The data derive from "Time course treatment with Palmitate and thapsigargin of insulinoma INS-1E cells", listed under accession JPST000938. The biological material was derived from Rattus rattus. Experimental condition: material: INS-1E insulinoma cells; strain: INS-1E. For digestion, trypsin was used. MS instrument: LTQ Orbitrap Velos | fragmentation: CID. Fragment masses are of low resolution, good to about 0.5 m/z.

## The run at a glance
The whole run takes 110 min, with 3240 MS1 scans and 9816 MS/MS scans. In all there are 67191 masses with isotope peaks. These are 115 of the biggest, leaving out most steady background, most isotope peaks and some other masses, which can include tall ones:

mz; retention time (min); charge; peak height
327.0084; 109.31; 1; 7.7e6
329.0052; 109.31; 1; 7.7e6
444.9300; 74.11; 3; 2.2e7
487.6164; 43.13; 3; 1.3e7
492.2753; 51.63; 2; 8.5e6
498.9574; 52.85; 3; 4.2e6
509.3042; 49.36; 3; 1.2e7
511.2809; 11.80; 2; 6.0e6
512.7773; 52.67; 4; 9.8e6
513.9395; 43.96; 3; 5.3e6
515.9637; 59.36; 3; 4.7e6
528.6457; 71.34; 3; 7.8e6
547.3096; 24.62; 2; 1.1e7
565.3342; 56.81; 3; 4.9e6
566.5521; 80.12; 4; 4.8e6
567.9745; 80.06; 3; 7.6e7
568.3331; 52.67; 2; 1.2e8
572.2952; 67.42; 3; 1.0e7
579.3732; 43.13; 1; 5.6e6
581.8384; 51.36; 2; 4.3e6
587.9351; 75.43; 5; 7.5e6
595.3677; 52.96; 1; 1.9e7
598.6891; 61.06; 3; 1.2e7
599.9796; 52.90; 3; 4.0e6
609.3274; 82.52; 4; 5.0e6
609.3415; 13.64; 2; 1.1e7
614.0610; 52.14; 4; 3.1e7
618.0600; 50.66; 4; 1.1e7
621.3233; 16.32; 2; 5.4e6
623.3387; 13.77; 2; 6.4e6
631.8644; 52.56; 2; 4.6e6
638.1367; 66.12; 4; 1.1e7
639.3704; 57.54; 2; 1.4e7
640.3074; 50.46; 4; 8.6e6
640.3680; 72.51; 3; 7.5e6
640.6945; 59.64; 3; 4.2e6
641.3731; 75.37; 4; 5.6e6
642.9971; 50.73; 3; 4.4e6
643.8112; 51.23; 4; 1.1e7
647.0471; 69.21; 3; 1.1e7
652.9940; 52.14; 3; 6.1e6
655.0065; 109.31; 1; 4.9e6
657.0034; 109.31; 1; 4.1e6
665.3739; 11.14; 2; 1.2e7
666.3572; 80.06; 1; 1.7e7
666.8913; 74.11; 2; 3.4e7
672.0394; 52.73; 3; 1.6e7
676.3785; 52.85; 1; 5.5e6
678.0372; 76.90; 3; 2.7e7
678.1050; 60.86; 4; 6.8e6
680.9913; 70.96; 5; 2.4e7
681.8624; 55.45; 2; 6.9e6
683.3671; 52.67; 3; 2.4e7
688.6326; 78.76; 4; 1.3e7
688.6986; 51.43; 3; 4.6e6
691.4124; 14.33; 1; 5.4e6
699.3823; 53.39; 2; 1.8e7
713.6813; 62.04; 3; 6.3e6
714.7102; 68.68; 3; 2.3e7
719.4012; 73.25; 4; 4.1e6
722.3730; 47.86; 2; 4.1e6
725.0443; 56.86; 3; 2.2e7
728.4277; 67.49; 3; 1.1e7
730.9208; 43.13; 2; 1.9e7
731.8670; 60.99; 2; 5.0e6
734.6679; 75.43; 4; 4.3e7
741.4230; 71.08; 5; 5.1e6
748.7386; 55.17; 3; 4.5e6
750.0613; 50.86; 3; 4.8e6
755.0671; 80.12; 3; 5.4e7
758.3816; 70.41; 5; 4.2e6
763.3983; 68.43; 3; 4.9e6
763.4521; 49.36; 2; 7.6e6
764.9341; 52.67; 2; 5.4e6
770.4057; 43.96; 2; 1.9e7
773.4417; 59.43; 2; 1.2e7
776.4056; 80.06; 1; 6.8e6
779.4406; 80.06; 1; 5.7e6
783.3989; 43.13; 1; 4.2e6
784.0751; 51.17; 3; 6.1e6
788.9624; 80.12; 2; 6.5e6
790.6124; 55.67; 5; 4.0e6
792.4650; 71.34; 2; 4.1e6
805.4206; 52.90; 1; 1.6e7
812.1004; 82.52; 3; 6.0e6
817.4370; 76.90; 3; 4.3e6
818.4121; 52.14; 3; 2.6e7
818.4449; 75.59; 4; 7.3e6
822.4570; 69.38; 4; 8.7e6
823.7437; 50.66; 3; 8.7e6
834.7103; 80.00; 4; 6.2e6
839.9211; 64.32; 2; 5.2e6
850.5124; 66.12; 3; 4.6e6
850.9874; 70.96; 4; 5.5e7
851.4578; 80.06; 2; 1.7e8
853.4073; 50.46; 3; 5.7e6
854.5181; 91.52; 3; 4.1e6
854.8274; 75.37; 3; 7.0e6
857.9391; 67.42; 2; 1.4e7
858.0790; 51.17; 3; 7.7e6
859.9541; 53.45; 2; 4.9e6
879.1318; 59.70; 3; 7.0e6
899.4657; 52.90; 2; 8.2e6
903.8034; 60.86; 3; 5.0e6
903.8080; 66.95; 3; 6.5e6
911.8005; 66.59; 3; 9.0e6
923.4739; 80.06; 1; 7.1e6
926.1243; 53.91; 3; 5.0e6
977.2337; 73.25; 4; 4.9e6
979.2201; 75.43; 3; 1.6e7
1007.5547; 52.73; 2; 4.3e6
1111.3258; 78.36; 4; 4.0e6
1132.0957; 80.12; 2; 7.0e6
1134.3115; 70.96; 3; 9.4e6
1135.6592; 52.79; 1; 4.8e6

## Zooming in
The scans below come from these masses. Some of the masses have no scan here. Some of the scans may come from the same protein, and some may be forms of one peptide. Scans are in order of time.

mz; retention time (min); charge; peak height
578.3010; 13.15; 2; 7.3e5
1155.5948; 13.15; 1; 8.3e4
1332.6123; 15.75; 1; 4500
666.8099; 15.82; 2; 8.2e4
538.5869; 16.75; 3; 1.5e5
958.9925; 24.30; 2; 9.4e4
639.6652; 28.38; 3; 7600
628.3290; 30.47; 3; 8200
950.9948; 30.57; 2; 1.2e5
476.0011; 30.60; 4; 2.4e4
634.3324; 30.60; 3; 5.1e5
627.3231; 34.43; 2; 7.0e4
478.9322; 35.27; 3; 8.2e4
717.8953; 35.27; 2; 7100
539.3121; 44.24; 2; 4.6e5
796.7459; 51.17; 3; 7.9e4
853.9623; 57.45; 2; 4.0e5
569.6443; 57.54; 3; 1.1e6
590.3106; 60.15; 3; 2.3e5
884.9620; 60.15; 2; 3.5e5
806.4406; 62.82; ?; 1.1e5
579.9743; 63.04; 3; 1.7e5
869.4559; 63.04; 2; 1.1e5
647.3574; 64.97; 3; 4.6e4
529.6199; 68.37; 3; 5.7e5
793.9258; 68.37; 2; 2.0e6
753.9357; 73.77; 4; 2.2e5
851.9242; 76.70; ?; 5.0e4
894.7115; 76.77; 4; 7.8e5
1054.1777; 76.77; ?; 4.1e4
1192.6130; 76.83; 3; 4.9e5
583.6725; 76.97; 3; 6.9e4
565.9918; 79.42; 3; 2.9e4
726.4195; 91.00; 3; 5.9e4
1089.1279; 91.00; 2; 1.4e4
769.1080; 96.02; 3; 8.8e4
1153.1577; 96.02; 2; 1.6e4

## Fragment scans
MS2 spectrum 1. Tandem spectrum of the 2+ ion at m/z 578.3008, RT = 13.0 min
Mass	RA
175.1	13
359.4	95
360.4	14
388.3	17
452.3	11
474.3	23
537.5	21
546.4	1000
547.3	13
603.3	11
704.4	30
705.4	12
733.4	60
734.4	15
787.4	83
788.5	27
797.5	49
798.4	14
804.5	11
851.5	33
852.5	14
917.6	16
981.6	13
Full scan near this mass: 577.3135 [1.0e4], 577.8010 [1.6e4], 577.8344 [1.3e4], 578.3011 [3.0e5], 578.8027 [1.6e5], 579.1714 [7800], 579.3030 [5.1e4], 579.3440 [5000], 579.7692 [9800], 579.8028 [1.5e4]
Fragment matches: 359.4: y3 +ALR; 474.3: y4 +D; 704.4: y6 +TE; 452.3: b1 +[+304.2054]-M[+15.9949]; 797.5: b4 +TED; 981.6: b6 +AL; 851.5: b5-NH3; 360.4: y3 13C; 705.4: y6 13C; 798.4: b4 13C; 852.5: b5-NH3 13C
Match: [+304.2054]-M[+15.9949]TEDALR
Certainty: highly likely
Source protein: GATA zinc finger domain containing 2B (Gatad2b, A0A0G2JZR6, Rattus norvegicus)

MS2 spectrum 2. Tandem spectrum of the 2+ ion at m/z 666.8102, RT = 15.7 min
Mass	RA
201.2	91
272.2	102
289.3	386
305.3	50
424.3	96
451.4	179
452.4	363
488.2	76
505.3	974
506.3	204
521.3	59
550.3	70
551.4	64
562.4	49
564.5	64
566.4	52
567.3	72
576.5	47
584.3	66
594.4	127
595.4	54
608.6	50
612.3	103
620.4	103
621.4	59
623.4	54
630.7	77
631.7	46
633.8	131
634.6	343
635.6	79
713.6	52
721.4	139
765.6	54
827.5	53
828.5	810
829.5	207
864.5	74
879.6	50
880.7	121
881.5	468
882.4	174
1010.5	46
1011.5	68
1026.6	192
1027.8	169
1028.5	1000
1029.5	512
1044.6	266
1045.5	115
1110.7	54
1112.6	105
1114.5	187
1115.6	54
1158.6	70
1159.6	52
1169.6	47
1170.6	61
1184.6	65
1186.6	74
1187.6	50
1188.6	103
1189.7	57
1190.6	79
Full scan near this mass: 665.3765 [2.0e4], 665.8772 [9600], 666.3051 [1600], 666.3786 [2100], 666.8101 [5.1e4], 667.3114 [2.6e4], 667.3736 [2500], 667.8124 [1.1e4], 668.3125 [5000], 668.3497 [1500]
Fragment matches: 289.3: y2 +NR; 505.3: y4 +SE; 620.4: y5 +D; 721.4: y6 +T; 881.5: y7 +C[+57.0215]; 452.4: b1 +[+304.2054]-F; 612.3: b2 +C[+57.0215]; 713.6: b3 +T; 828.5: b4 +D; 1044.6: b6 +SE; 1158.6: b7 +N; 272.2: y2-NH3; 488.2: y4-NH3; 864.5: y7-NH3; 594.4: b2-H2O; 1026.6: b6-H2O; 424.3: a1; 584.3: a2; 506.3: y4 13C; 829.5: b4 13C; 882.4: y7 13C; 1045.5: b6 13C; 1159.6: b7 13C
Match: [+304.2054]-FC[+57.0215]TDSENR
Certainty: almost certain
Source protein: non-specific serine/threonine protein kinase (Stk38l, A0ABK0LVI7, Rattus norvegicus)

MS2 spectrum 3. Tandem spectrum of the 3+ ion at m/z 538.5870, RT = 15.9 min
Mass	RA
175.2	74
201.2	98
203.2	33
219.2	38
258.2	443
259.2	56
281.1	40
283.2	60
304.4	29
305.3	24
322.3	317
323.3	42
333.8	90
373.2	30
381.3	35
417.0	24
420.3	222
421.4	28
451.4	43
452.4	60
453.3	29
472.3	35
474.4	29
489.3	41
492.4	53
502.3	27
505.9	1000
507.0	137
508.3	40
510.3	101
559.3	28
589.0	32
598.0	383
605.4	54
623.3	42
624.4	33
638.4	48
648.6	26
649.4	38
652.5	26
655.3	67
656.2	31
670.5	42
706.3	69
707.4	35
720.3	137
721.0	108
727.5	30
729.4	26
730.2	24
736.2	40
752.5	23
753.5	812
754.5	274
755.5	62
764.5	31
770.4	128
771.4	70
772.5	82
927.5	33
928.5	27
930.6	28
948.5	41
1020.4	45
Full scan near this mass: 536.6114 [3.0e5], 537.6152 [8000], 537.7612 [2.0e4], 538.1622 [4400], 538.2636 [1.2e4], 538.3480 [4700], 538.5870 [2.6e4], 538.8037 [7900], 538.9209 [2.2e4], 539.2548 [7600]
Fragment matches: 175.2: y1 +R; 510.3: y4 +GYD; 333.8: y5²⁺ +R; 598.0: y9²⁺; 420.3: b1 +[+304.2054]-D; 670.5: b3 +SY; 948.5: b5 +YD; 720.3: b9²⁺; 489.3: b2-H2O; 652.5: b3-H2O; 421.4: b1 13C
Match: [+304.2054]-DSYYDRGYDR
Certainty: almost certain
Source protein: a variant or close relative of Transformer-2 protein homolog beta (Tra2b, P62997, Rattus norvegicus)

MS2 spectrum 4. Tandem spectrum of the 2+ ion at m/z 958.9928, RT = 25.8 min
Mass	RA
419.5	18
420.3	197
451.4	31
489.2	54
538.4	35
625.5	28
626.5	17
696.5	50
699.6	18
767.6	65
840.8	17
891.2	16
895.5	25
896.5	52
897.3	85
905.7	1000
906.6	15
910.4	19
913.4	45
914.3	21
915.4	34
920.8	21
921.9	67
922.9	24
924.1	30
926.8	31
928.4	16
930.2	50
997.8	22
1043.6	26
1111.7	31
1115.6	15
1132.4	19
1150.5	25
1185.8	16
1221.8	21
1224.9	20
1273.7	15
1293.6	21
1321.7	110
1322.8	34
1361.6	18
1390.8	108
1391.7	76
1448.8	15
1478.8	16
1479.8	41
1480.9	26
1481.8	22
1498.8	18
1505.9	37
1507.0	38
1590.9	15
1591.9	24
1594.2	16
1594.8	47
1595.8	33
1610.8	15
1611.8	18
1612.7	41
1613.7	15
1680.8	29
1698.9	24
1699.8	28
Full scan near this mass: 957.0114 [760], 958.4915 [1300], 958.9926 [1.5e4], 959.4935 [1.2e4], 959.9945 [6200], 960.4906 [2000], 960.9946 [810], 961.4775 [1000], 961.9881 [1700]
Fragment matches: 451.4: y1 +K[+304.2054]; 538.4: y2 +S; 625.5: y3 +S; 696.5: y4 +A; 767.6: y5 +A; 896.5: y6 +E; 1111.7: y8 +NT; 420.3: b1 +[+304.2054]-D; 1150.5: b7; 1221.8: b8 +A; 1479.8: y11-H2O; 1480.9: y11-H2O 13C
Match: [+304.2054]-DC[+57.0215]P[+15.9949]LNTEAASSK[+304.2054]
Certainty: more likely than not
Source protein: AP-1 complex subunit beta-1 (Ap1b1, P52303, Rattus norvegicus), if the peptide is right

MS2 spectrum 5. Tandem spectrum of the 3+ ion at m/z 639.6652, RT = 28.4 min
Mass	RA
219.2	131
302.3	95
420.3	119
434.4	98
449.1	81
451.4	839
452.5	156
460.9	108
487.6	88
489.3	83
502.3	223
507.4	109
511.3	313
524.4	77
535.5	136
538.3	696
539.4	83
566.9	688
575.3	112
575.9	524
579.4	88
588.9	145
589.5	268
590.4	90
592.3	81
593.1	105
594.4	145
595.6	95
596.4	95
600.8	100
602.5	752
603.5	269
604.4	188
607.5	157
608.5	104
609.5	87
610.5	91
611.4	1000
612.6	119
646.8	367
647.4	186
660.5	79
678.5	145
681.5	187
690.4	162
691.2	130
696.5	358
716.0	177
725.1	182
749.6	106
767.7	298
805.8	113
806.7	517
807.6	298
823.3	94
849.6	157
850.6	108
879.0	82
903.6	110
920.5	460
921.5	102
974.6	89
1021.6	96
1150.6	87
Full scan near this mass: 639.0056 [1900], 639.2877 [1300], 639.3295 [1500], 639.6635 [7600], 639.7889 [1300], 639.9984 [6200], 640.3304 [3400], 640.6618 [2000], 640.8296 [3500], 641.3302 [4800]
Fragment matches: 451.4: y1 +K[+304.2054]; 538.3: y2 +S; 696.5: y4 +AS; 767.7: y5 +A; 449.1: y6²⁺ +E; 749.6: y11²⁺; 420.3: b1 +[+304.2054]-D; 920.5: b5; 1021.6: b6 +T; 511.3: b6²⁺; 1150.6: b7 +E; 575.9: b7²⁺; 611.4: b8²⁺ +A; 646.8: b9²⁺ +A; 690.4: b10²⁺ +S; 434.4: y1-NH3; 607.5: y3-H2O; 678.5: y4-H2O; 660.5: y10-H2O²⁺; 903.6: b5-NH3; 502.3: b6-H2O²⁺; 566.9: b7-H2O²⁺; 602.5: b8-H2O²⁺; 681.5: b10-H2O²⁺; 725.1: b11-H2O²⁺; 452.5: y1 13C; 539.4: y2 13C; 921.5: b5 13C
Match: [+304.2054]-DC[+57.0215]P[+15.9949]LNTEAASSK[+304.2054]
Certainty: more likely than not
Source protein: AP-1 complex subunit beta-1 (Ap1b1, P52303, Rattus norvegicus), if the peptide is right

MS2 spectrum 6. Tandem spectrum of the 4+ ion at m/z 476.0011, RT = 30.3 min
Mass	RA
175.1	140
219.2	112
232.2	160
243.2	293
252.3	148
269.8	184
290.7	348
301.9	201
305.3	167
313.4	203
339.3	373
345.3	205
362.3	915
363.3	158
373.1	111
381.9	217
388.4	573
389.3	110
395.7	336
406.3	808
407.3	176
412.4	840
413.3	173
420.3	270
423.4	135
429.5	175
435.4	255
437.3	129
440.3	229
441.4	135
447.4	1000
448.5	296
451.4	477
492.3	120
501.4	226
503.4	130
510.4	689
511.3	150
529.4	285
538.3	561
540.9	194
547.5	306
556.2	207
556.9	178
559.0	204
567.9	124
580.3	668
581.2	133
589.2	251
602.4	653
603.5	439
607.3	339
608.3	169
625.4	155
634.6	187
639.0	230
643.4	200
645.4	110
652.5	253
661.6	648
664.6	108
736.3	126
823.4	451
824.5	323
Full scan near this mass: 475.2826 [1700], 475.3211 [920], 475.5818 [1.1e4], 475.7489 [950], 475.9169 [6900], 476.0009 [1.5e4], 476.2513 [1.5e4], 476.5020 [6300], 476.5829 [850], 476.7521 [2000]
Fragment matches: 451.4: y1 +K[+304.2054]; 538.3: y2 +S; 625.4: y3 +S; 313.4: y3²⁺; 556.2: y8²⁺; 661.6: y10²⁺ +PL; 420.3: b1 +[+304.2054]-D; 580.3: b2 +C[+57.0215]; 503.4: b6²⁺; 567.9: b7²⁺ +E; 639.0: b9²⁺ +AA; 581.2: b2 13C
Match: [+304.2054]-DC[+57.0215]PLNTEAASSK[+304.2054]
Certainty: almost certain
Source protein: AP-1 complex subunit beta-1 (Ap1b1, P52303, Rattus norvegicus)

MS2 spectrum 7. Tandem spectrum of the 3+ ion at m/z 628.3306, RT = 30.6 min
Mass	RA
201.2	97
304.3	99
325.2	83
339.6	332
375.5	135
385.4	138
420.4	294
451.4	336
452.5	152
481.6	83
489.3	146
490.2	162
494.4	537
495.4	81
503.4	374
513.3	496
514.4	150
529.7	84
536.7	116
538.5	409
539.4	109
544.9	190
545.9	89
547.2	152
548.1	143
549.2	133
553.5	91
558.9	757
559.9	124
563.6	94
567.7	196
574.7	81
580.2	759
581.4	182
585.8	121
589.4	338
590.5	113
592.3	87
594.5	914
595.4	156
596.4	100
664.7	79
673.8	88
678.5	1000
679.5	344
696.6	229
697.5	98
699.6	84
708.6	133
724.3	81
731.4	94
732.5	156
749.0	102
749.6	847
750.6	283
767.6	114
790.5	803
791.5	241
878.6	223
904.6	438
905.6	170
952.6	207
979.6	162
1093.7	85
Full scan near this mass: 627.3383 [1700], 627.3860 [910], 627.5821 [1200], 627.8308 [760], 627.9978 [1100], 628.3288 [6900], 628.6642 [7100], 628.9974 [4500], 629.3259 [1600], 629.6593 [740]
Fragment matches: no assignments
Match: no confident match

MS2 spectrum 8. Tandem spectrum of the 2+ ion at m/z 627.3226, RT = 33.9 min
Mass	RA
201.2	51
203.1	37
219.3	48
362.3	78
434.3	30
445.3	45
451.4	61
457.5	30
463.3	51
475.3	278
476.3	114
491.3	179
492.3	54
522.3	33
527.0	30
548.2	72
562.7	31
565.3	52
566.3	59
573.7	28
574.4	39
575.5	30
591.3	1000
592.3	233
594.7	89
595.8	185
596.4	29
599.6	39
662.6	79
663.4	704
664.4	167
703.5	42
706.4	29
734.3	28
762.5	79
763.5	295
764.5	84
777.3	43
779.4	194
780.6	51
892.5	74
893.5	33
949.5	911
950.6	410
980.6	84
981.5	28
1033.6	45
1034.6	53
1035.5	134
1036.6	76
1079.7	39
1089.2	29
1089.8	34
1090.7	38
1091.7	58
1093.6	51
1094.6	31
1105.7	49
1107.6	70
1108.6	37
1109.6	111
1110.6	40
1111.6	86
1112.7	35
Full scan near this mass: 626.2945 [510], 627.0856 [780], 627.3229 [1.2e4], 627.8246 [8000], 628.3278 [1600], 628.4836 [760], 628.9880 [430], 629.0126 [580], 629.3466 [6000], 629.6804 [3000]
Fragment matches: 591.3: y4; 463.3: b2 +[+304.2054]-TG; 592.3: b3 +E; 663.4: b4 +A; 893.5: b6 +TE; 445.3: b2-H2O; 664.4: b4 13C
Match: [+304.2054]-TGEATEWR
Certainty: more likely than not
Source protein: tRNA pseudouridine(38/39) synthase (Pus3, A6JYL0, Rattus norvegicus), if the peptide is right

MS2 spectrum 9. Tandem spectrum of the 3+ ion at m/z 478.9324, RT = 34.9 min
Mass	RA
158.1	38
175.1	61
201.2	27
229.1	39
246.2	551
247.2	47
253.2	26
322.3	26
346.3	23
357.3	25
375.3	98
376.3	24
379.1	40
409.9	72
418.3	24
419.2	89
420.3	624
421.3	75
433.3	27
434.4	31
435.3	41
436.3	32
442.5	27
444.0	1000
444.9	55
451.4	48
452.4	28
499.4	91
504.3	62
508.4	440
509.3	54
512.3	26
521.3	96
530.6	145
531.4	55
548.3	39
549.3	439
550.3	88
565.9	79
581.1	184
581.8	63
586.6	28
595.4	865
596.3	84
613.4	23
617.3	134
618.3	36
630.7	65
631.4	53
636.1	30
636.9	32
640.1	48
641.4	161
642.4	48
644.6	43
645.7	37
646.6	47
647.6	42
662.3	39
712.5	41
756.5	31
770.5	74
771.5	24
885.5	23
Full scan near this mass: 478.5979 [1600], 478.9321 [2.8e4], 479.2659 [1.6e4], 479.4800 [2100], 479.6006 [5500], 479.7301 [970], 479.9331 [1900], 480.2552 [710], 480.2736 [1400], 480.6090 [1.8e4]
Fragment matches: 175.1: y1 +R; 246.2: y2 +A; 375.3: y3 +E; 504.3: y4 +E; 617.3: y5 +L; 444.0: y7²⁺ +LR; 508.4: y8²⁺ +E; 420.3: b1 +[+304.2054]-D; 549.3: b2 +E; 530.6: b6²⁺; 595.4: b7²⁺ +E; 229.1: y2-NH3; 499.4: y8-H2O²⁺; 521.3: a2; 376.3: y3 13C; 421.3: b1 13C; 550.3: b2 13C; 618.3: y5 13C
Match: [+304.2054]-DELRLEEAR
Certainty: almost certain
Source protein: GATA zinc finger domain containing 2B (Gatad2b, A0A0G2JZR6, Rattus norvegicus)

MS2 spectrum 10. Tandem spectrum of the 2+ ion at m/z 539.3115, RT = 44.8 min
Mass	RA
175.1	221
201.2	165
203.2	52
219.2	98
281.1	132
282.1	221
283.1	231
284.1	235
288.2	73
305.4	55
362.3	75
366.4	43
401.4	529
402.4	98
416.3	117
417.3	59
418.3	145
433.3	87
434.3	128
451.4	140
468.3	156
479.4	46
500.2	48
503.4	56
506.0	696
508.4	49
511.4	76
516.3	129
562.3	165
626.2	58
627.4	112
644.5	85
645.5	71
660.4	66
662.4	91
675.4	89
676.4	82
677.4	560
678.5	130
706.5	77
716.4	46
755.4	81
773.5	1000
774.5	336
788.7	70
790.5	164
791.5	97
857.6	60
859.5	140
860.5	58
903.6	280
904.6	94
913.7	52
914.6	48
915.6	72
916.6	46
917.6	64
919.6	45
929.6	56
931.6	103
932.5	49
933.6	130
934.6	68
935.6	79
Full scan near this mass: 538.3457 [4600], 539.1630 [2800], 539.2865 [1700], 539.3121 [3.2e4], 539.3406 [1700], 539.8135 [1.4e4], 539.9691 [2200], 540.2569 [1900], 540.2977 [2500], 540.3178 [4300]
Fragment matches: 175.1: y1 +R; 288.2: y2 +L; 401.4: y3 +L; 516.3: y4 +D; 716.4: y6 +AE; 362.3: b1 +[+304.2054]-G; 433.3: b2 +A; 562.3: b3 +E; 677.4: b4 +D; 790.5: b5 +L; 903.6: b6 +L; 627.4: y5-H2O; 402.4: y3 13C; 678.5: b4 13C; 791.5: b5 13C; 904.6: b6 13C
Match: [+304.2054]-GAEDLLR
Certainty: almost certain
Source protein: Sorting nexin-15 (Snx15, Q4V896, Rattus norvegicus)

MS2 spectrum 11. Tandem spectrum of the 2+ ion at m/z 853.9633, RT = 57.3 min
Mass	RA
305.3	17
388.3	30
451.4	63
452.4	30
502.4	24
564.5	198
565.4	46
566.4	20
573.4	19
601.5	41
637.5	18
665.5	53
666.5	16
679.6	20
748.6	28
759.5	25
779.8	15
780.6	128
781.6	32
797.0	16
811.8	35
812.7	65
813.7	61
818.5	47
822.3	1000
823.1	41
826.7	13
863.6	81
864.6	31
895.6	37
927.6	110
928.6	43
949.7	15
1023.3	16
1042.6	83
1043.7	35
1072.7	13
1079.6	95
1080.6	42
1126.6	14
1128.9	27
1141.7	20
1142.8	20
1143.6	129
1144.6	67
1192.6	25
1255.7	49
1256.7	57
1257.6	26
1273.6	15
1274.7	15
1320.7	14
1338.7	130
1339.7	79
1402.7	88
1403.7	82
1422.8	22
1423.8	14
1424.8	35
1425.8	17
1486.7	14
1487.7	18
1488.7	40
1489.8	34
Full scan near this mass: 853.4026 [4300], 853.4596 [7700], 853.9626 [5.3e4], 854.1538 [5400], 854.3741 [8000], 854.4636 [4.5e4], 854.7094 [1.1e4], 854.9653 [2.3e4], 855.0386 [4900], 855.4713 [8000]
Fragment matches: 451.4: y1 +K[+304.2054]; 564.5: y2 +L; 780.6: y4 +TD; 895.6: y5 +D; 1042.6: y6 +F; 1141.7: y7 +V; 1255.7: y8 +N; 566.4: b2 +[+304.2054]-M[+15.9949]N; 665.5: b3 +V; 927.6: b5 +FD; 1143.6: b7 +TD; 1256.7: b8 +L; 1126.6: b7-NH3; 637.5: a3; 565.4: y2 13C; 666.5: b3 13C; 781.6: y4 13C; 928.6: b5 13C; 1043.7: y6 13C; 1144.6: b7 13C; 1257.6: b8 13C
Match: [+304.2054]-M[+15.9949]NVFDTDLK[+304.2054]
Certainty: almost certain
Source protein: Sarcoplasmic/endoplasmic reticulum calcium ATPase 3 (Atp2a3, P18596, Rattus norvegicus)

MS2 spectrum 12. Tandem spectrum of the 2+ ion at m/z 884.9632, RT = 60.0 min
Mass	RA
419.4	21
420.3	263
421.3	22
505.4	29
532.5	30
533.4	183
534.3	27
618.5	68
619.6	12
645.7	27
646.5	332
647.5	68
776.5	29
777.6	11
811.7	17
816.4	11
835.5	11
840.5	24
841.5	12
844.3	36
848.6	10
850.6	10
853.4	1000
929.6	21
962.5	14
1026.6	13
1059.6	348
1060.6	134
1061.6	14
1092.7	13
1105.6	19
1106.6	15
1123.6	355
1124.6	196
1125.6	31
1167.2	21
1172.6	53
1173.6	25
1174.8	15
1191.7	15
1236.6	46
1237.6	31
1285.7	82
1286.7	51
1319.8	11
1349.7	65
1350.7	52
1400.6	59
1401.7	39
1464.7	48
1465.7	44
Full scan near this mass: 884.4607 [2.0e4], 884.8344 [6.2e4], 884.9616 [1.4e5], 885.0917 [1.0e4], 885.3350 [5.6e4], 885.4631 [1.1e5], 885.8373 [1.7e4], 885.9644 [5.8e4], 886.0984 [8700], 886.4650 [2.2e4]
Fragment matches: 840.5: y7; 1123.6: y10 +PGE; 1236.6: y11 +L; 1349.7: y12 +L; 420.3: b1 +[+304.2054]-D; 533.4: b2 +L; 646.5: b3 +L; 929.6: b6 +PGE; 1092.7: b7 +Y; 1191.7: b8 +V; 1319.8: b9 +Q; 1105.6: y10-H2O; 505.4: a2; 618.5: a3; 421.3: b1 13C; 534.3: b2 13C; 647.5: b3 13C; 841.5: y7 13C; 1124.6: y10 13C; 1237.6: y11 13C; 1350.7: y12 13C
Match: [+304.2054]-DLLPGEYVQM[+15.9949]AGR
Certainty: almost certain
Source protein: SKI2 subunit of superkiller complex (Skic2, A0ABK0KVJ4, Rattus norvegicus)

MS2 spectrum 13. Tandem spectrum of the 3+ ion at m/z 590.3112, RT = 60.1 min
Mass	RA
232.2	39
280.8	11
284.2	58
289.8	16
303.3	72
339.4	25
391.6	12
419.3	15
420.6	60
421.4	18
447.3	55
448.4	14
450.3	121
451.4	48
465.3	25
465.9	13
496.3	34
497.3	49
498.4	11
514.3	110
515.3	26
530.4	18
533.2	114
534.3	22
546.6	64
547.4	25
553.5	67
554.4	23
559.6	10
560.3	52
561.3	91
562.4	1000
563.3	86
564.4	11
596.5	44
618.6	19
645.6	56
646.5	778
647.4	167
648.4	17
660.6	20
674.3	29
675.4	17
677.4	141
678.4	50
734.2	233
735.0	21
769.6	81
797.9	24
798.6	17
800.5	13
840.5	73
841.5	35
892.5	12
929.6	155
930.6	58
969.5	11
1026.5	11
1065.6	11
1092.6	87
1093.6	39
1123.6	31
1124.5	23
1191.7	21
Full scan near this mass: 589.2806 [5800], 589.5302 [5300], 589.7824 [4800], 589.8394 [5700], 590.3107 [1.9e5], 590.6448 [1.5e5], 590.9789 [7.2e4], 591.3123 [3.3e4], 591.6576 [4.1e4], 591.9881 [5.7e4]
The same neutral mass as scan 12, in a different charge state and at about the same time. Shared peaks include scan 12's b2, b3, b6, b7, b8, y7 and y10.
Fragment matches: 232.2: y2 +GR; 303.3: y3 +A; 450.3: y4 +M[+15.9949]; 677.4: y6 +VQ; 339.4: y6²⁺; 840.5: y7 +Y; 969.5: y8 +E; 1026.5: y9 +G; 1123.6: y10 +P; 562.4: y10²⁺; 533.2: b2 +[+304.2054]-DL; 646.5: b3 +L; 800.5: b5 +PG; 929.6: b6 +E; 465.3: b6²⁺; 1092.6: b7 +Y; 1191.7: b8 +V; 596.5: b8²⁺; 734.2: b10²⁺ +QM[+15.9949]; 769.6: b11²⁺ +A; 797.9: b12²⁺ +G; 560.3: y5-H2O; 561.3: y5-NH3; 451.4: y4 13C; 534.3: b2 13C; 647.4: b3 13C; 678.4: y6 13C; 841.5: y7 13C; 930.6: b6 13C; 1093.6: b7 13C; 1124.5: y10 13C
Match: [+304.2054]-DLLPGEYVQM[+15.9949]AGR
Certainty: almost certain
Source protein: SKI2 subunit of superkiller complex (Skic2, A0ABK0KVJ4, Rattus norvegicus)

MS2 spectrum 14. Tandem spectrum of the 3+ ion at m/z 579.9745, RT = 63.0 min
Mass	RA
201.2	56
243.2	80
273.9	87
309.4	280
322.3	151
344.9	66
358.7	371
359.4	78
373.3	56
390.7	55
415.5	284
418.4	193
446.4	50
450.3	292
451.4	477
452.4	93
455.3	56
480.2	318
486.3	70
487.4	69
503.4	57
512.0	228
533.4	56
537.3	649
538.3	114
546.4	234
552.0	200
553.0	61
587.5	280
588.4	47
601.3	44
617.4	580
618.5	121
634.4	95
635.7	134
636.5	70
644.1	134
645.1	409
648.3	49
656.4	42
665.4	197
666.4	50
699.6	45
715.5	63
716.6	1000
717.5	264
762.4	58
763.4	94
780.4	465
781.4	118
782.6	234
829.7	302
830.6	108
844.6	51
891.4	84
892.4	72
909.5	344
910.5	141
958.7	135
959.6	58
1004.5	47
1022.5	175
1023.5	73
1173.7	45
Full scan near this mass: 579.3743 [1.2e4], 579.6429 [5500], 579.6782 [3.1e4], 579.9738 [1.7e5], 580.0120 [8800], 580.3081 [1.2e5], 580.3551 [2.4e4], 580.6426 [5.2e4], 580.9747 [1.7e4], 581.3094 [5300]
Fragment matches: 322.3: y2 +M[+15.9949]R; 450.3: y3 +Q; 537.3: y4 +S; 665.4: y5 +Q; 780.4: y6 +D; 390.7: y6²⁺; 909.5: y7 +E; 455.3: y7²⁺; 1022.5: y8 +L; 512.0: y8²⁺; 418.4: b1 +[+304.2054]-I; 546.4: b2 +Q; 273.9: b2²⁺; 617.4: b3 +A; 309.4: b3²⁺; 716.6: b4 +V; 829.7: b5 +L; 415.5: b5²⁺; 958.7: b6 +E; 480.2: b6²⁺; 645.1: b9²⁺ +DQS; 782.6: b11²⁺ +QM[+15.9949]; 648.3: y5-NH3; 762.4: y6-H2O; 763.4: y6-NH3; 891.4: y7-H2O; 446.4: y7-H2O²⁺; 538.3: y4 13C; 618.5: b3 13C; 666.4: y5 13C; 717.5: b4 13C; 781.4: y6 13C; 830.6: b5 13C; 910.5: y7 13C; 959.6: b6 13C; 1023.5: y8 13C
Match: [+304.2054]-IQAVLEDQSQM[+15.9949]R
Certainty: almost certain
Source protein: Telomerase-binding protein EST1A (Smg6, A6HGP2, Rattus norvegicus)

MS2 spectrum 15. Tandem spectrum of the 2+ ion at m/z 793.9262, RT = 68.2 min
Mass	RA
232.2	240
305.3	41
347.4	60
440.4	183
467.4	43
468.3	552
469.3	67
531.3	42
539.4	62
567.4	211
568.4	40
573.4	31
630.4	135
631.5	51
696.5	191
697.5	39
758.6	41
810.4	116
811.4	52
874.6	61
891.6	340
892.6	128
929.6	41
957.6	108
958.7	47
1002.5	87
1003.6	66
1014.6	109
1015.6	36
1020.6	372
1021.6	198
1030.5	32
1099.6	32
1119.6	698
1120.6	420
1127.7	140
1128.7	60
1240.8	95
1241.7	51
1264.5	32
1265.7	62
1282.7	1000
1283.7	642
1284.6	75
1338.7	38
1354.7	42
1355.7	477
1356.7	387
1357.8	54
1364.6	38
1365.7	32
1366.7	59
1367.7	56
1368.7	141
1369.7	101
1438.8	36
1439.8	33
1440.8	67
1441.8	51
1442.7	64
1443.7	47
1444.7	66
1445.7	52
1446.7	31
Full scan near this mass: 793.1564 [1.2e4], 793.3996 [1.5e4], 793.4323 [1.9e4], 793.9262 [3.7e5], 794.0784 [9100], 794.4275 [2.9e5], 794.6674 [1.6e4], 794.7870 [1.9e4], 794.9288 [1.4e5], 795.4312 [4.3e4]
Fragment matches: 232.2: y2 +GR; 347.4: y3 +D; 573.4: y5 +LI; 630.4: y6 +G; 891.6: y8 +NF; 1020.6: y9 +E; 1119.6: y10 +V; 468.3: b1 +[+304.2054]-Y; 567.4: b2 +V; 696.5: b3 +E; 810.4: b4 +N; 957.6: b5 +F; 1014.6: b6 +G; 1127.7: b7 +L; 1240.8: b8 +I; 1355.7: b9 +D; 874.6: y8-NH3; 1002.5: y9-H2O; 1338.7: b9-NH3; 440.4: a1; 539.4: a2; 929.6: a5; 469.3: b1 13C; 568.4: b2 13C; 631.5: y6 13C; 697.5: b3 13C; 811.4: b4 13C; 892.6: y8 13C; 958.7: b5 13C; 1015.6: b6 13C; 1021.6: y9 13C; 1120.6: y10 13C; 1128.7: b7 13C; 1241.7: b8 13C; 1356.7: b9 13C
Match: [+304.2054]-YVENFGLIDGR
Certainty: almost certain
Source protein: Signal peptidase complex subunit 2 (Spcs2, D3ZD11, Rattus norvegicus)

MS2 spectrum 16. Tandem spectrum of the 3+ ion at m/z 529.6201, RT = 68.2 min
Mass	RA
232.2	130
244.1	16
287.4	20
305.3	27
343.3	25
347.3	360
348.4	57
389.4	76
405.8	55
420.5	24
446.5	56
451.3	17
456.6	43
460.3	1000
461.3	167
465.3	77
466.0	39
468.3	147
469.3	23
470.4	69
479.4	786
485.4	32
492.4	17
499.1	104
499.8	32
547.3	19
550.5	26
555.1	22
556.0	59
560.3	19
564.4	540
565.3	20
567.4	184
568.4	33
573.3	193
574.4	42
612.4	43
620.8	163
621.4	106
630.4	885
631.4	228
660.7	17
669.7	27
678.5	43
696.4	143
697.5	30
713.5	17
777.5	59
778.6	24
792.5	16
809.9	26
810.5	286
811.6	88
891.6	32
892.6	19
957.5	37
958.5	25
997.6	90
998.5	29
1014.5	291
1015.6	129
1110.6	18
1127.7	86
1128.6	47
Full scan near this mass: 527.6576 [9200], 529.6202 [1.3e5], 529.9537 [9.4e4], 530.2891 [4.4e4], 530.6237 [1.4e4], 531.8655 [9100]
Same neutral mass as scan 15, in a different charge state and at about the same time. Shared peaks include that scan's b5, b6, b7, y2, y3, y5, y6 and y8.
Fragment matches: 232.2: y2 +GR; 347.3: y3 +D; 460.3: y4 +I; 573.3: y5 +L; 630.4: y6 +G; 777.5: y7 +F; 389.4: y7²⁺; 891.6: y8 +N; 446.5: y8²⁺; 468.3: b1 +[+304.2054]-Y; 567.4: b2 +V; 696.4: b3 +E; 810.5: b4 +N; 957.5: b5 +F; 479.4: b5²⁺; 1014.5: b6 +G; 1127.7: b7 +L; 564.4: b7²⁺; 620.8: b8²⁺ +I; 470.4: b5-H2O²⁺; 997.6: b6-NH3; 499.1: b6-H2O²⁺; 461.3: y4 13C; 469.3: b1 13C; 568.4: b2 13C; 574.4: y5 13C; 631.4: y6 13C; 697.5: b3 13C; 778.6: y7 13C; 811.6: b4 13C; 892.6: y8 13C; 958.5: b5 13C; 998.5: b6-NH3 13C; 1015.6: b6 13C; 1128.6: b7 13C
Match: [+304.2054]-YVENFGLIDGR
Certainty: almost certain
Source protein: Signal peptidase complex subunit 2 (Spcs2, D3ZD11, Rattus norvegicus)

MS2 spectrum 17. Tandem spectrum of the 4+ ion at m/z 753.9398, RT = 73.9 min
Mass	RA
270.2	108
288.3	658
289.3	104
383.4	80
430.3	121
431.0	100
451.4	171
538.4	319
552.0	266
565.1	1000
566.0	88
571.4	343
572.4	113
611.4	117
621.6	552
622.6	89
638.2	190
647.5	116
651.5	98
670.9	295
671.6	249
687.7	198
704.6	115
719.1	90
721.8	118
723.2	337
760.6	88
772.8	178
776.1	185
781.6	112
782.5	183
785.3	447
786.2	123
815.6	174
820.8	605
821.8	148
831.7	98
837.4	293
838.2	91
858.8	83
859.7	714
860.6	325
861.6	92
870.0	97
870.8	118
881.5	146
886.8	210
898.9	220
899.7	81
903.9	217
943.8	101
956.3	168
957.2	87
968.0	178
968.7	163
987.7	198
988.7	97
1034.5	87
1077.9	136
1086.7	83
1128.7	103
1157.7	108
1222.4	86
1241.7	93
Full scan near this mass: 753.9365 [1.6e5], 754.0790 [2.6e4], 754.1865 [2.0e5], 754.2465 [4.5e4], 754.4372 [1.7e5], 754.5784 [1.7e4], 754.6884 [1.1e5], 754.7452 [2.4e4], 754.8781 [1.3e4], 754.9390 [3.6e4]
Fragment matches: 288.3: y2 +LR; 571.4: y5 +PAD; 552.0: y7²⁺ +K[+304.2054]V; 638.2: y9²⁺ +GD; 687.7: y10²⁺ +V; 723.2: y11²⁺ +A; 772.8: y12²⁺ +V; 837.4: y13²⁺ +E; 886.8: y14²⁺ +V; 1077.9: y18²⁺; 719.1: y18³⁺; 647.5: b3 +[+304.2054]-ARD; 760.6: b4 +I; 859.7: b5 +V; 1128.7: b8 +PGD; 565.1: b8²⁺; 1241.7: b9 +I; 621.6: b9²⁺; 785.3: b12²⁺ +VEV; 820.8: b13²⁺ +A; 870.0: b14²⁺ +V; 898.9: b15²⁺ +G; 956.3: b16²⁺ +D; 572.4: y5 13C; 860.6: b5 13C
Match: [+304.2054]-ARDIVPGDIVEVAVGDK[+304.2054]VPADLR
Certainty: about even
Close rivals: [+304.2054]-ARDIVPGDIVEVAVGDK[+304.2054]VPADIR [about even]
Source protein: Sarcoplasmic/endoplasmic reticulum calcium ATPase 3 (Atp2a3, P18596, Rattus norvegicus) (or a close relative)

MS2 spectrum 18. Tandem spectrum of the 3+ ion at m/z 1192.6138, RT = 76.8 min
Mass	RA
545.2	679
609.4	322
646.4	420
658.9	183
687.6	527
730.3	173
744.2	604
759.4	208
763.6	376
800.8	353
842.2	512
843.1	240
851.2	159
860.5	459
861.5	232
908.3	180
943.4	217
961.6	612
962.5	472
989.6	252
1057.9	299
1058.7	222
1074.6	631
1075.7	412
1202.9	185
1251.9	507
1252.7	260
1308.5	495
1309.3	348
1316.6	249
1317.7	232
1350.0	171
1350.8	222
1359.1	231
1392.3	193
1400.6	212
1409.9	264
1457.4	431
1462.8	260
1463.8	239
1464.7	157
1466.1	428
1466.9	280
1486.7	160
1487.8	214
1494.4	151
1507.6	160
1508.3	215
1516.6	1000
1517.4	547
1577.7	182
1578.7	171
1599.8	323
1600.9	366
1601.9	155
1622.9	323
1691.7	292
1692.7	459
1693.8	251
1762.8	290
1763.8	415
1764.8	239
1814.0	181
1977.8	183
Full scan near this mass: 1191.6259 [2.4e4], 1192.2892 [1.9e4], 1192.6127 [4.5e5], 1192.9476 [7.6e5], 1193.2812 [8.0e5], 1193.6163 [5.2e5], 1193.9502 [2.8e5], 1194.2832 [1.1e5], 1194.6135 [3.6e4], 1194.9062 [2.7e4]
Fragment matches: 545.2: y5; 646.4: y6 +T; 759.4: y7 +L; 961.6: y9 +TT; 1074.6: y10 +L; 1462.8: y13 +C[+57.0215]EV; 1577.7: y14 +D; 1691.7: y15 +N; 1762.8: y16 +A; 763.6: b4; 989.6: b6 +PE; 609.4: b8²⁺ +NN; 1316.6: b9 +V; 658.9: b9²⁺; 687.6: b10²⁺ +G; 1486.7: b11 +L; 744.2: b11²⁺; 1599.8: b12 +I; 800.8: b12²⁺; 851.2: b13²⁺ +T; 1814.0: b14 +L; 943.4: b15²⁺ +A; 1251.9: b20²⁺; 1308.5: b21²⁺ +L; 1466.1: b24²⁺ +TTL; 1516.6: b25²⁺ +T; 860.5: y8 or b5; 1057.9: b17²⁺ or y29³⁺; 1359.1: y25²⁺ or b22²⁺; 1507.6: y28²⁺ or b25-H2O²⁺; 962.5: y9 13C; 1075.7: y10 13C; 1317.7: b9 13C; 1463.8: y13 13C; 1578.7: y14 13C; 1600.9: b12 13C
Match: [+304.2054]-TRSNPENNVGLITLANDC[+57.0215]EVLTTLTPDTGR
Certainty: almost certain
Source protein: 26S proteasome non-ATPase regulatory subunit 4 (Psmd4, A6K2U1, Rattus norvegicus)

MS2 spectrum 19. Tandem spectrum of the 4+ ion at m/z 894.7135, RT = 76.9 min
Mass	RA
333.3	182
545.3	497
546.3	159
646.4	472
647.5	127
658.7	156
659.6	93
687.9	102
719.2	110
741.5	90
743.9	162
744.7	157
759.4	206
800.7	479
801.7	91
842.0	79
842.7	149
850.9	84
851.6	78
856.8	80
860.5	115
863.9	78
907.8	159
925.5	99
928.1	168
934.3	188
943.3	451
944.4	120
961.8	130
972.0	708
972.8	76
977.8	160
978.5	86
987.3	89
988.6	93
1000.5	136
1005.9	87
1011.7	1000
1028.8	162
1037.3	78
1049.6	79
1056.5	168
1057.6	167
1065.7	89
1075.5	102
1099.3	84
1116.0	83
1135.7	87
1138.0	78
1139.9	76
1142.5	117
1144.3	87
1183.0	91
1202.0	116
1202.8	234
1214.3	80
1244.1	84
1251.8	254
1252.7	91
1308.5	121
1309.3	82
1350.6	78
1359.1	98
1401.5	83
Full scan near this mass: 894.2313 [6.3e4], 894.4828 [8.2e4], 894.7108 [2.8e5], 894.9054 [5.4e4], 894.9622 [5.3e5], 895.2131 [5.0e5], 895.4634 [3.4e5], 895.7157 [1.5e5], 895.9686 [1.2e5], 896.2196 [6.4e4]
Same neutral mass as scan 18, at another charge and at about the same time. Shared peaks include scan 18's b11²⁺, b12²⁺, b15²⁺, b20²⁺, b21²⁺, y5, y6 and y7.
Fragment matches: 333.3: y3 +TGR; 545.3: y5 +PD; 646.4: y6 +T; 759.4: y7 +L; 743.9: b11²⁺; 800.7: b12²⁺ +I; 907.8: b14²⁺ +TL; 943.3: b15²⁺ +A; 1000.5: b16²⁺ +N; 1138.0: b18²⁺ +DC[+57.0215]; 1251.8: b20²⁺ +EV; 1308.5: b21²⁺ +L; 741.5: y7-H2O; 934.3: b15-H2O²⁺; 860.5: y8 or b5; 1359.1: b22²⁺ or y25²⁺; 546.3: y5 13C; 647.5: y6 13C
Match: [+304.2054]-TRSNPENNVGLITLANDC[+57.0215]EVLTTLTPDTGR
Certainty: almost certain
Source protein: 26S proteasome non-ATPase regulatory subunit 4 (Psmd4, A6K2U1, Rattus norvegicus)

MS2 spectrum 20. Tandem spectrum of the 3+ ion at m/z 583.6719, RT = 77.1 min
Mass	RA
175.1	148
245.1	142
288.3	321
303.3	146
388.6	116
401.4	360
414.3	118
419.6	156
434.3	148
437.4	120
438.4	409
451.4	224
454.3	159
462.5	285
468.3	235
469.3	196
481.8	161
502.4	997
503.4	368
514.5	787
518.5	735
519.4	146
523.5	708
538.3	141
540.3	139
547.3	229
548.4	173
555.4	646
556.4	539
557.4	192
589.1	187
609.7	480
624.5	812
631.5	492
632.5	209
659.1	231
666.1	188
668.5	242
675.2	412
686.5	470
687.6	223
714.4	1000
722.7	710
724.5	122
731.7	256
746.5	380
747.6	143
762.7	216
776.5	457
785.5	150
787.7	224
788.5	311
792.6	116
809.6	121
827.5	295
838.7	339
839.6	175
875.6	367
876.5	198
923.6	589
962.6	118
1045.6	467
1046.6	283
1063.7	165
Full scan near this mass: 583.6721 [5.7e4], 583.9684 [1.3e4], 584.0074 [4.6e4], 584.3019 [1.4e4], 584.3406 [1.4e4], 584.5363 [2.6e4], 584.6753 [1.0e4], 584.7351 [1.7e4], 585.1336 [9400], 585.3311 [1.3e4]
Fragment matches: 175.1: y1 +R; 288.3: y2 +L; 401.4: y3 +I; 502.4: y4 +T; 686.5: y6 +IA; 518.5: b3 +[+304.2054]-GGV; 631.5: b4 +L; 746.5: b5 +D; 875.6: b6 +E; 962.6: b7 +S; 481.8: b7²⁺; 1063.7: b8 +T; 589.1: b9²⁺ +I; 624.5: b10²⁺ +A; 675.2: b11²⁺ +T; 731.7: b12²⁺ +I; 523.5: b8-H2O²⁺; 722.7: b12-H2O²⁺; 666.1: y12²⁺ or b11-H2O²⁺; 503.4: y4 13C; 519.4: b3 13C; 632.5: b4 13C; 687.6: y6 13C; 747.6: b5 13C; 876.5: b6 13C
Match: [+304.2054]-GGVLDESTIATILR
Certainty: almost certain
Source protein: Serine/threonine-protein kinase OSR1 (Oxsr1, A0A8I5ZNK2, Rattus norvegicus)

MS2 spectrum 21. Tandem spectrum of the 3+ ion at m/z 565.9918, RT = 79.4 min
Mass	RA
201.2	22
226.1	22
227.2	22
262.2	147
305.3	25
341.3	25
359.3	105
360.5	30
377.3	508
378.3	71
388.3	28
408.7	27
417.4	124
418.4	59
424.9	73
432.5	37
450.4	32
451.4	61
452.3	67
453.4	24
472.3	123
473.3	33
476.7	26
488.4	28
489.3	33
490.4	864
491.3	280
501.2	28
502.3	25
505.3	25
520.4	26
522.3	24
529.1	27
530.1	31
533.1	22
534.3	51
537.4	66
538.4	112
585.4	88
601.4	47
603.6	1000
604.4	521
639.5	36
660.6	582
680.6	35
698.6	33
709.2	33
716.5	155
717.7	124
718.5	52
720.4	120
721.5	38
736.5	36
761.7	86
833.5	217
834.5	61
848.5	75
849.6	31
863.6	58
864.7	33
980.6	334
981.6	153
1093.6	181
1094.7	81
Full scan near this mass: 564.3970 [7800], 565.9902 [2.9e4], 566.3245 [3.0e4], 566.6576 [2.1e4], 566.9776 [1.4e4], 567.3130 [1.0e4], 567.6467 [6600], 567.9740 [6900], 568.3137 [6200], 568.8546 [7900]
Fragment matches: 262.2: y2 +SR; 377.3: y3 +D; 490.4: y4 +L; 716.5: y6 +LL; 863.6: y7 +F; 432.5: y7²⁺; 534.3: b2 +[+304.2054]-TQ; 720.4: b4 +GE; 833.5: b5 +L; 417.4: b5²⁺; 980.6: b6 +F; 1093.6: b7 +L; 660.6: b9²⁺ +LL; 761.7: b11²⁺ +DS; 472.3: y4-H2O; 585.4: y5-H2O; 538.4: b7-H2O²⁺; 603.6: b8²⁺ or y5; 491.3: y4 13C; 721.5: b4 13C; 834.5: b5 13C; 864.7: y7 13C; 981.6: b6 13C; 1094.7: b7 13C
Match: [+304.2054]-TQGELFLLLDSR
Certainty: almost certain
Source protein: SKI2 subunit of superkiller complex (Skic2, A0ABK0KVJ4, Rattus norvegicus)

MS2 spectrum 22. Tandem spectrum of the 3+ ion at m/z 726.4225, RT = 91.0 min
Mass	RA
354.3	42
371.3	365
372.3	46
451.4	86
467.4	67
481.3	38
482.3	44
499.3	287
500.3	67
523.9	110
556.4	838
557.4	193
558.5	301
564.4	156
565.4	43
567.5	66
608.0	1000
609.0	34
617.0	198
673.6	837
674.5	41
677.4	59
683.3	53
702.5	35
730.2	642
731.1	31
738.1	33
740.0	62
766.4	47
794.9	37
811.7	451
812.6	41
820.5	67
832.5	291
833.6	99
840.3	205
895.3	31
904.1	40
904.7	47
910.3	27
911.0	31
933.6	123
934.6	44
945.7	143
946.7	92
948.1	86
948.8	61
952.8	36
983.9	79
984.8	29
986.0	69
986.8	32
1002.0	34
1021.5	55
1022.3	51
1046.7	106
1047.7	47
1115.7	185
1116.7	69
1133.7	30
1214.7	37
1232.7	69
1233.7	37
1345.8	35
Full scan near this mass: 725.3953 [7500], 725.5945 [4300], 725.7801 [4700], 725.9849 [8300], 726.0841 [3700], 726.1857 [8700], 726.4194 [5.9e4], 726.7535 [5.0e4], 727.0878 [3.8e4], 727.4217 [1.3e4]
Fragment matches: 371.3: y3 +PVR; 499.3: y4 +Q; 556.4: y5 +G; 832.5: y7 +LY; 945.7: y8 +L; 820.5: b5; 933.6: b6 +L; 1046.7: b7 +L; 523.9: b7²⁺; 1133.7: b8 +S; 567.5: b8²⁺; 1232.7: b9 +V; 617.0: b9²⁺; 1345.8: b10 +L; 673.6: b10²⁺; 730.2: b11²⁺ +L; 811.7: b12²⁺ +Y; 840.3: b13²⁺ +G; 904.1: b14²⁺ +Q; 952.8: b15²⁺ +P; 481.3: y4-H2O; 702.5: y6-NH3; 1115.7: b8-H2O; 558.5: b8-H2O²⁺; 608.0: b9-H2O²⁺; 564.4: a3; 372.3: y3 13C; 500.3: y4 13C; 557.4: y5 13C; 833.6: y7 13C; 934.6: b6 13C; 946.7: y8 13C; 1047.7: b7 13C; 1116.7: b8-H2O 13C; 1233.7: b9 13C
Match: [+304.2054]-TEGDLLLSVLLYGQPVR
Certainty: almost certain
Source protein: Tripartite motif-containing protein 3 (Trim3, O70277, Rattus norvegicus)

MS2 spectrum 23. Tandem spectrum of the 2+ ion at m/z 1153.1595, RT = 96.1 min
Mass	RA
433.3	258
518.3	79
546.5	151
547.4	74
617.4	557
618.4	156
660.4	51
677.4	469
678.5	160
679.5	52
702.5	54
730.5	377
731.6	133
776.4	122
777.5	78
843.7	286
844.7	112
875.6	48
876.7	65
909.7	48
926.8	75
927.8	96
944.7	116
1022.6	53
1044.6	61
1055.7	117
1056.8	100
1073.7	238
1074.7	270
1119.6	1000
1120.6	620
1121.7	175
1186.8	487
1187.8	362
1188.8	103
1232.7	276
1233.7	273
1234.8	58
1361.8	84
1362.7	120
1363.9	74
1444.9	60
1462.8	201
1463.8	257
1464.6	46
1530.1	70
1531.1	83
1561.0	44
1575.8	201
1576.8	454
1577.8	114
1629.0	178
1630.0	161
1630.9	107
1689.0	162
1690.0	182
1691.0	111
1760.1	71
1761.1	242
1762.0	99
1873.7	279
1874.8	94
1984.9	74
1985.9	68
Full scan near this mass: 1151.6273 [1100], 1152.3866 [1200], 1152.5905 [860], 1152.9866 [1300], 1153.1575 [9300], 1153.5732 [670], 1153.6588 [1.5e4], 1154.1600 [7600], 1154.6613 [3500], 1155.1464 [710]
Fragment matches: 677.4: y5; 776.4: y6 +V; 875.6: y7 +V; 1022.6: y8 +F; 1119.6: y9 +P; 1232.7: y10 +L; 1361.8: y11 +E; 1462.8: y12 +T; 1575.8: y13 +L; 1689.0: y14 +I; 1760.1: y15 +A; 546.5: b2 +[+304.2054]-QL; 617.4: b3 +A; 730.5: b4 +I; 843.7: b5 +L; 944.7: b6 +T; 1073.7: b7 +E; 1186.8: b8 +L; 1530.1: b11 +PFV; 1629.0: b12 +V; 660.4: y5-NH3; 1444.9: y12-H2O; 926.8: b6-H2O; 1055.7: b7-H2O; 518.3: a2; 702.5: a4; 433.3: y3 or b1; 547.4: b2 13C; 618.4: b3 13C; 678.5: y5 13C; 731.6: b4 13C; 777.5: y6 13C; 844.7: b5 13C; 1120.6: y9 13C; 1187.8: b8 13C; 1630.0: b12 13C; 1690.0: y14 13C
Match: [+304.2054]-QLAILTELPFVVPFEER
Certainty: almost certain
Source protein: Ubiquitin-protein ligase E3C (Ube3c, D3ZHB7, Rattus norvegicus)

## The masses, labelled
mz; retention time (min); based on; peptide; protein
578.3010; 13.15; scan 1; [+304.2054]-M[+15.9949]TEDALR; Gatad2b
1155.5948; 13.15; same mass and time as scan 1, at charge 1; [+304.2054]-M[+15.9949]TEDALR; Gatad2b
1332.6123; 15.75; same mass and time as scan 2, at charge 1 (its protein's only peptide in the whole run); [+304.2054]-FC[+57.0215]TDSENR; Stk38l (rests on one peptide)
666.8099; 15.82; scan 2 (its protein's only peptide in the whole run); [+304.2054]-FC[+57.0215]TDSENR; Stk38l (rests on one peptide)
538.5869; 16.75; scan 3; [+304.2054]-DSYYDRGYDR; a variant or close relative of Tra2b
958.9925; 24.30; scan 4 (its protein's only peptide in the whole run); [+304.2054]-DC[+57.0215]P[+15.9949]LNTEAASSK[+304.2054] (uncertain); Ap1b1, if the peptide is right (rests on one peptide)
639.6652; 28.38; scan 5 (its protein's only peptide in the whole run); [+304.2054]-DC[+57.0215]P[+15.9949]LNTEAASSK[+304.2054] (uncertain); Ap1b1, if the peptide is right (rests on one peptide)
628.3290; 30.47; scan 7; unknown; -
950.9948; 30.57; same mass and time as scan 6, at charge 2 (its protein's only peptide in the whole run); [+304.2054]-DC[+57.0215]PLNTEAASSK[+304.2054]; Ap1b1 (rests on one peptide)
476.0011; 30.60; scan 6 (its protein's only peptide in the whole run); [+304.2054]-DC[+57.0215]PLNTEAASSK[+304.2054]; Ap1b1 (rests on one peptide)
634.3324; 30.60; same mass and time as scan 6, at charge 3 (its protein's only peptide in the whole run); [+304.2054]-DC[+57.0215]PLNTEAASSK[+304.2054]; Ap1b1 (rests on one peptide)
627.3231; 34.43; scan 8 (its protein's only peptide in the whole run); [+304.2054]-TGEATEWR (uncertain); Pus3, if the peptide is right (rests on one peptide)
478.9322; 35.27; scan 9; [+304.2054]-DELRLEEAR; Gatad2b
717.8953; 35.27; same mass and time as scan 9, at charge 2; [+304.2054]-DELRLEEAR; Gatad2b
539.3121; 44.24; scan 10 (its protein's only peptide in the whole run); [+304.2054]-GAEDLLR; Snx15 (rests on one peptide)
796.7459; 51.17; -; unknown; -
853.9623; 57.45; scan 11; [+304.2054]-M[+15.9949]NVFDTDLK[+304.2054]; Atp2a3
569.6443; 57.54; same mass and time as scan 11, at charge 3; [+304.2054]-M[+15.9949]NVFDTDLK[+304.2054]; Atp2a3
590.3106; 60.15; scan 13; [+304.2054]-DLLPGEYVQM[+15.9949]AGR; Skic2
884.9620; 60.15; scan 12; [+304.2054]-DLLPGEYVQM[+15.9949]AGR; Skic2
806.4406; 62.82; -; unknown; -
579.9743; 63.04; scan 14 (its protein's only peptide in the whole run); [+304.2054]-IQAVLEDQSQM[+15.9949]R; Smg6 (rests on one peptide)
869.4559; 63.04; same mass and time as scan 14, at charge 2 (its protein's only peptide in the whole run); [+304.2054]-IQAVLEDQSQM[+15.9949]R; Smg6 (rests on one peptide)
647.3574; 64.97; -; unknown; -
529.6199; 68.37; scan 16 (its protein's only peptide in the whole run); [+304.2054]-YVENFGLIDGR; Spcs2 (rests on one peptide)
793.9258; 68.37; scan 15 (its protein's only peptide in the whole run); [+304.2054]-YVENFGLIDGR; Spcs2 (rests on one peptide)
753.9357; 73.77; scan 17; [+304.2054]-ARDIVPGDIVEVAVGDK[+304.2054]VPADLR (I or L uncertain); Atp2a3 (or a close relative)
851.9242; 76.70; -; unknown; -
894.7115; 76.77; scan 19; [+304.2054]-TRSNPENNVGLITLANDC[+57.0215]EVLTTLTPDTGR; Psmd4
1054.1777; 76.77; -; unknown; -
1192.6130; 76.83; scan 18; [+304.2054]-TRSNPENNVGLITLANDC[+57.0215]EVLTTLTPDTGR; Psmd4
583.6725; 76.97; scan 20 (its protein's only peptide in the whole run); [+304.2054]-GGVLDESTIATILR; Oxsr1 (rests on one peptide)
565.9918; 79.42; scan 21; [+304.2054]-TQGELFLLLDSR; Skic2
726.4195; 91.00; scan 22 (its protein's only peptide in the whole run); [+304.2054]-TEGDLLLSVLLYGQPVR; Trim3 (rests on one peptide)
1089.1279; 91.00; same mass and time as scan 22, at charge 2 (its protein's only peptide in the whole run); [+304.2054]-TEGDLLLSVLLYGQPVR; Trim3 (rests on one peptide)
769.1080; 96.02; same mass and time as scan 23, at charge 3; [+304.2054]-QLAILTELPFVVPFEER; Ube3c
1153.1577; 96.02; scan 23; [+304.2054]-QLAILTELPFVVPFEER; Ube3c

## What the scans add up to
- Scans 1 and 9: 2 peptides of GATA zinc finger domain containing 2B (Gatad2b, A0A0G2JZR6, Rattus norvegicus). These scans cover residues 9-15 and 176-184 of its 598 residues.
- Scans 11 and 17: 2 peptides of Sarcoplasmic/endoplasmic reticulum calcium ATPase 3 (Atp2a3, P18596, Rattus norvegicus). These scans cover residues 142-164 and 452-460 of its 999 residues. 1 of the peptides could also come from a close relative.
- Scans 12, 13 and 21: 2 peptides of SKI2 subunit of superkiller complex (Skic2, A0ABK0KVJ4, Rattus norvegicus). These scans cover residues 496-507 and 688-700 of its 1244 residues.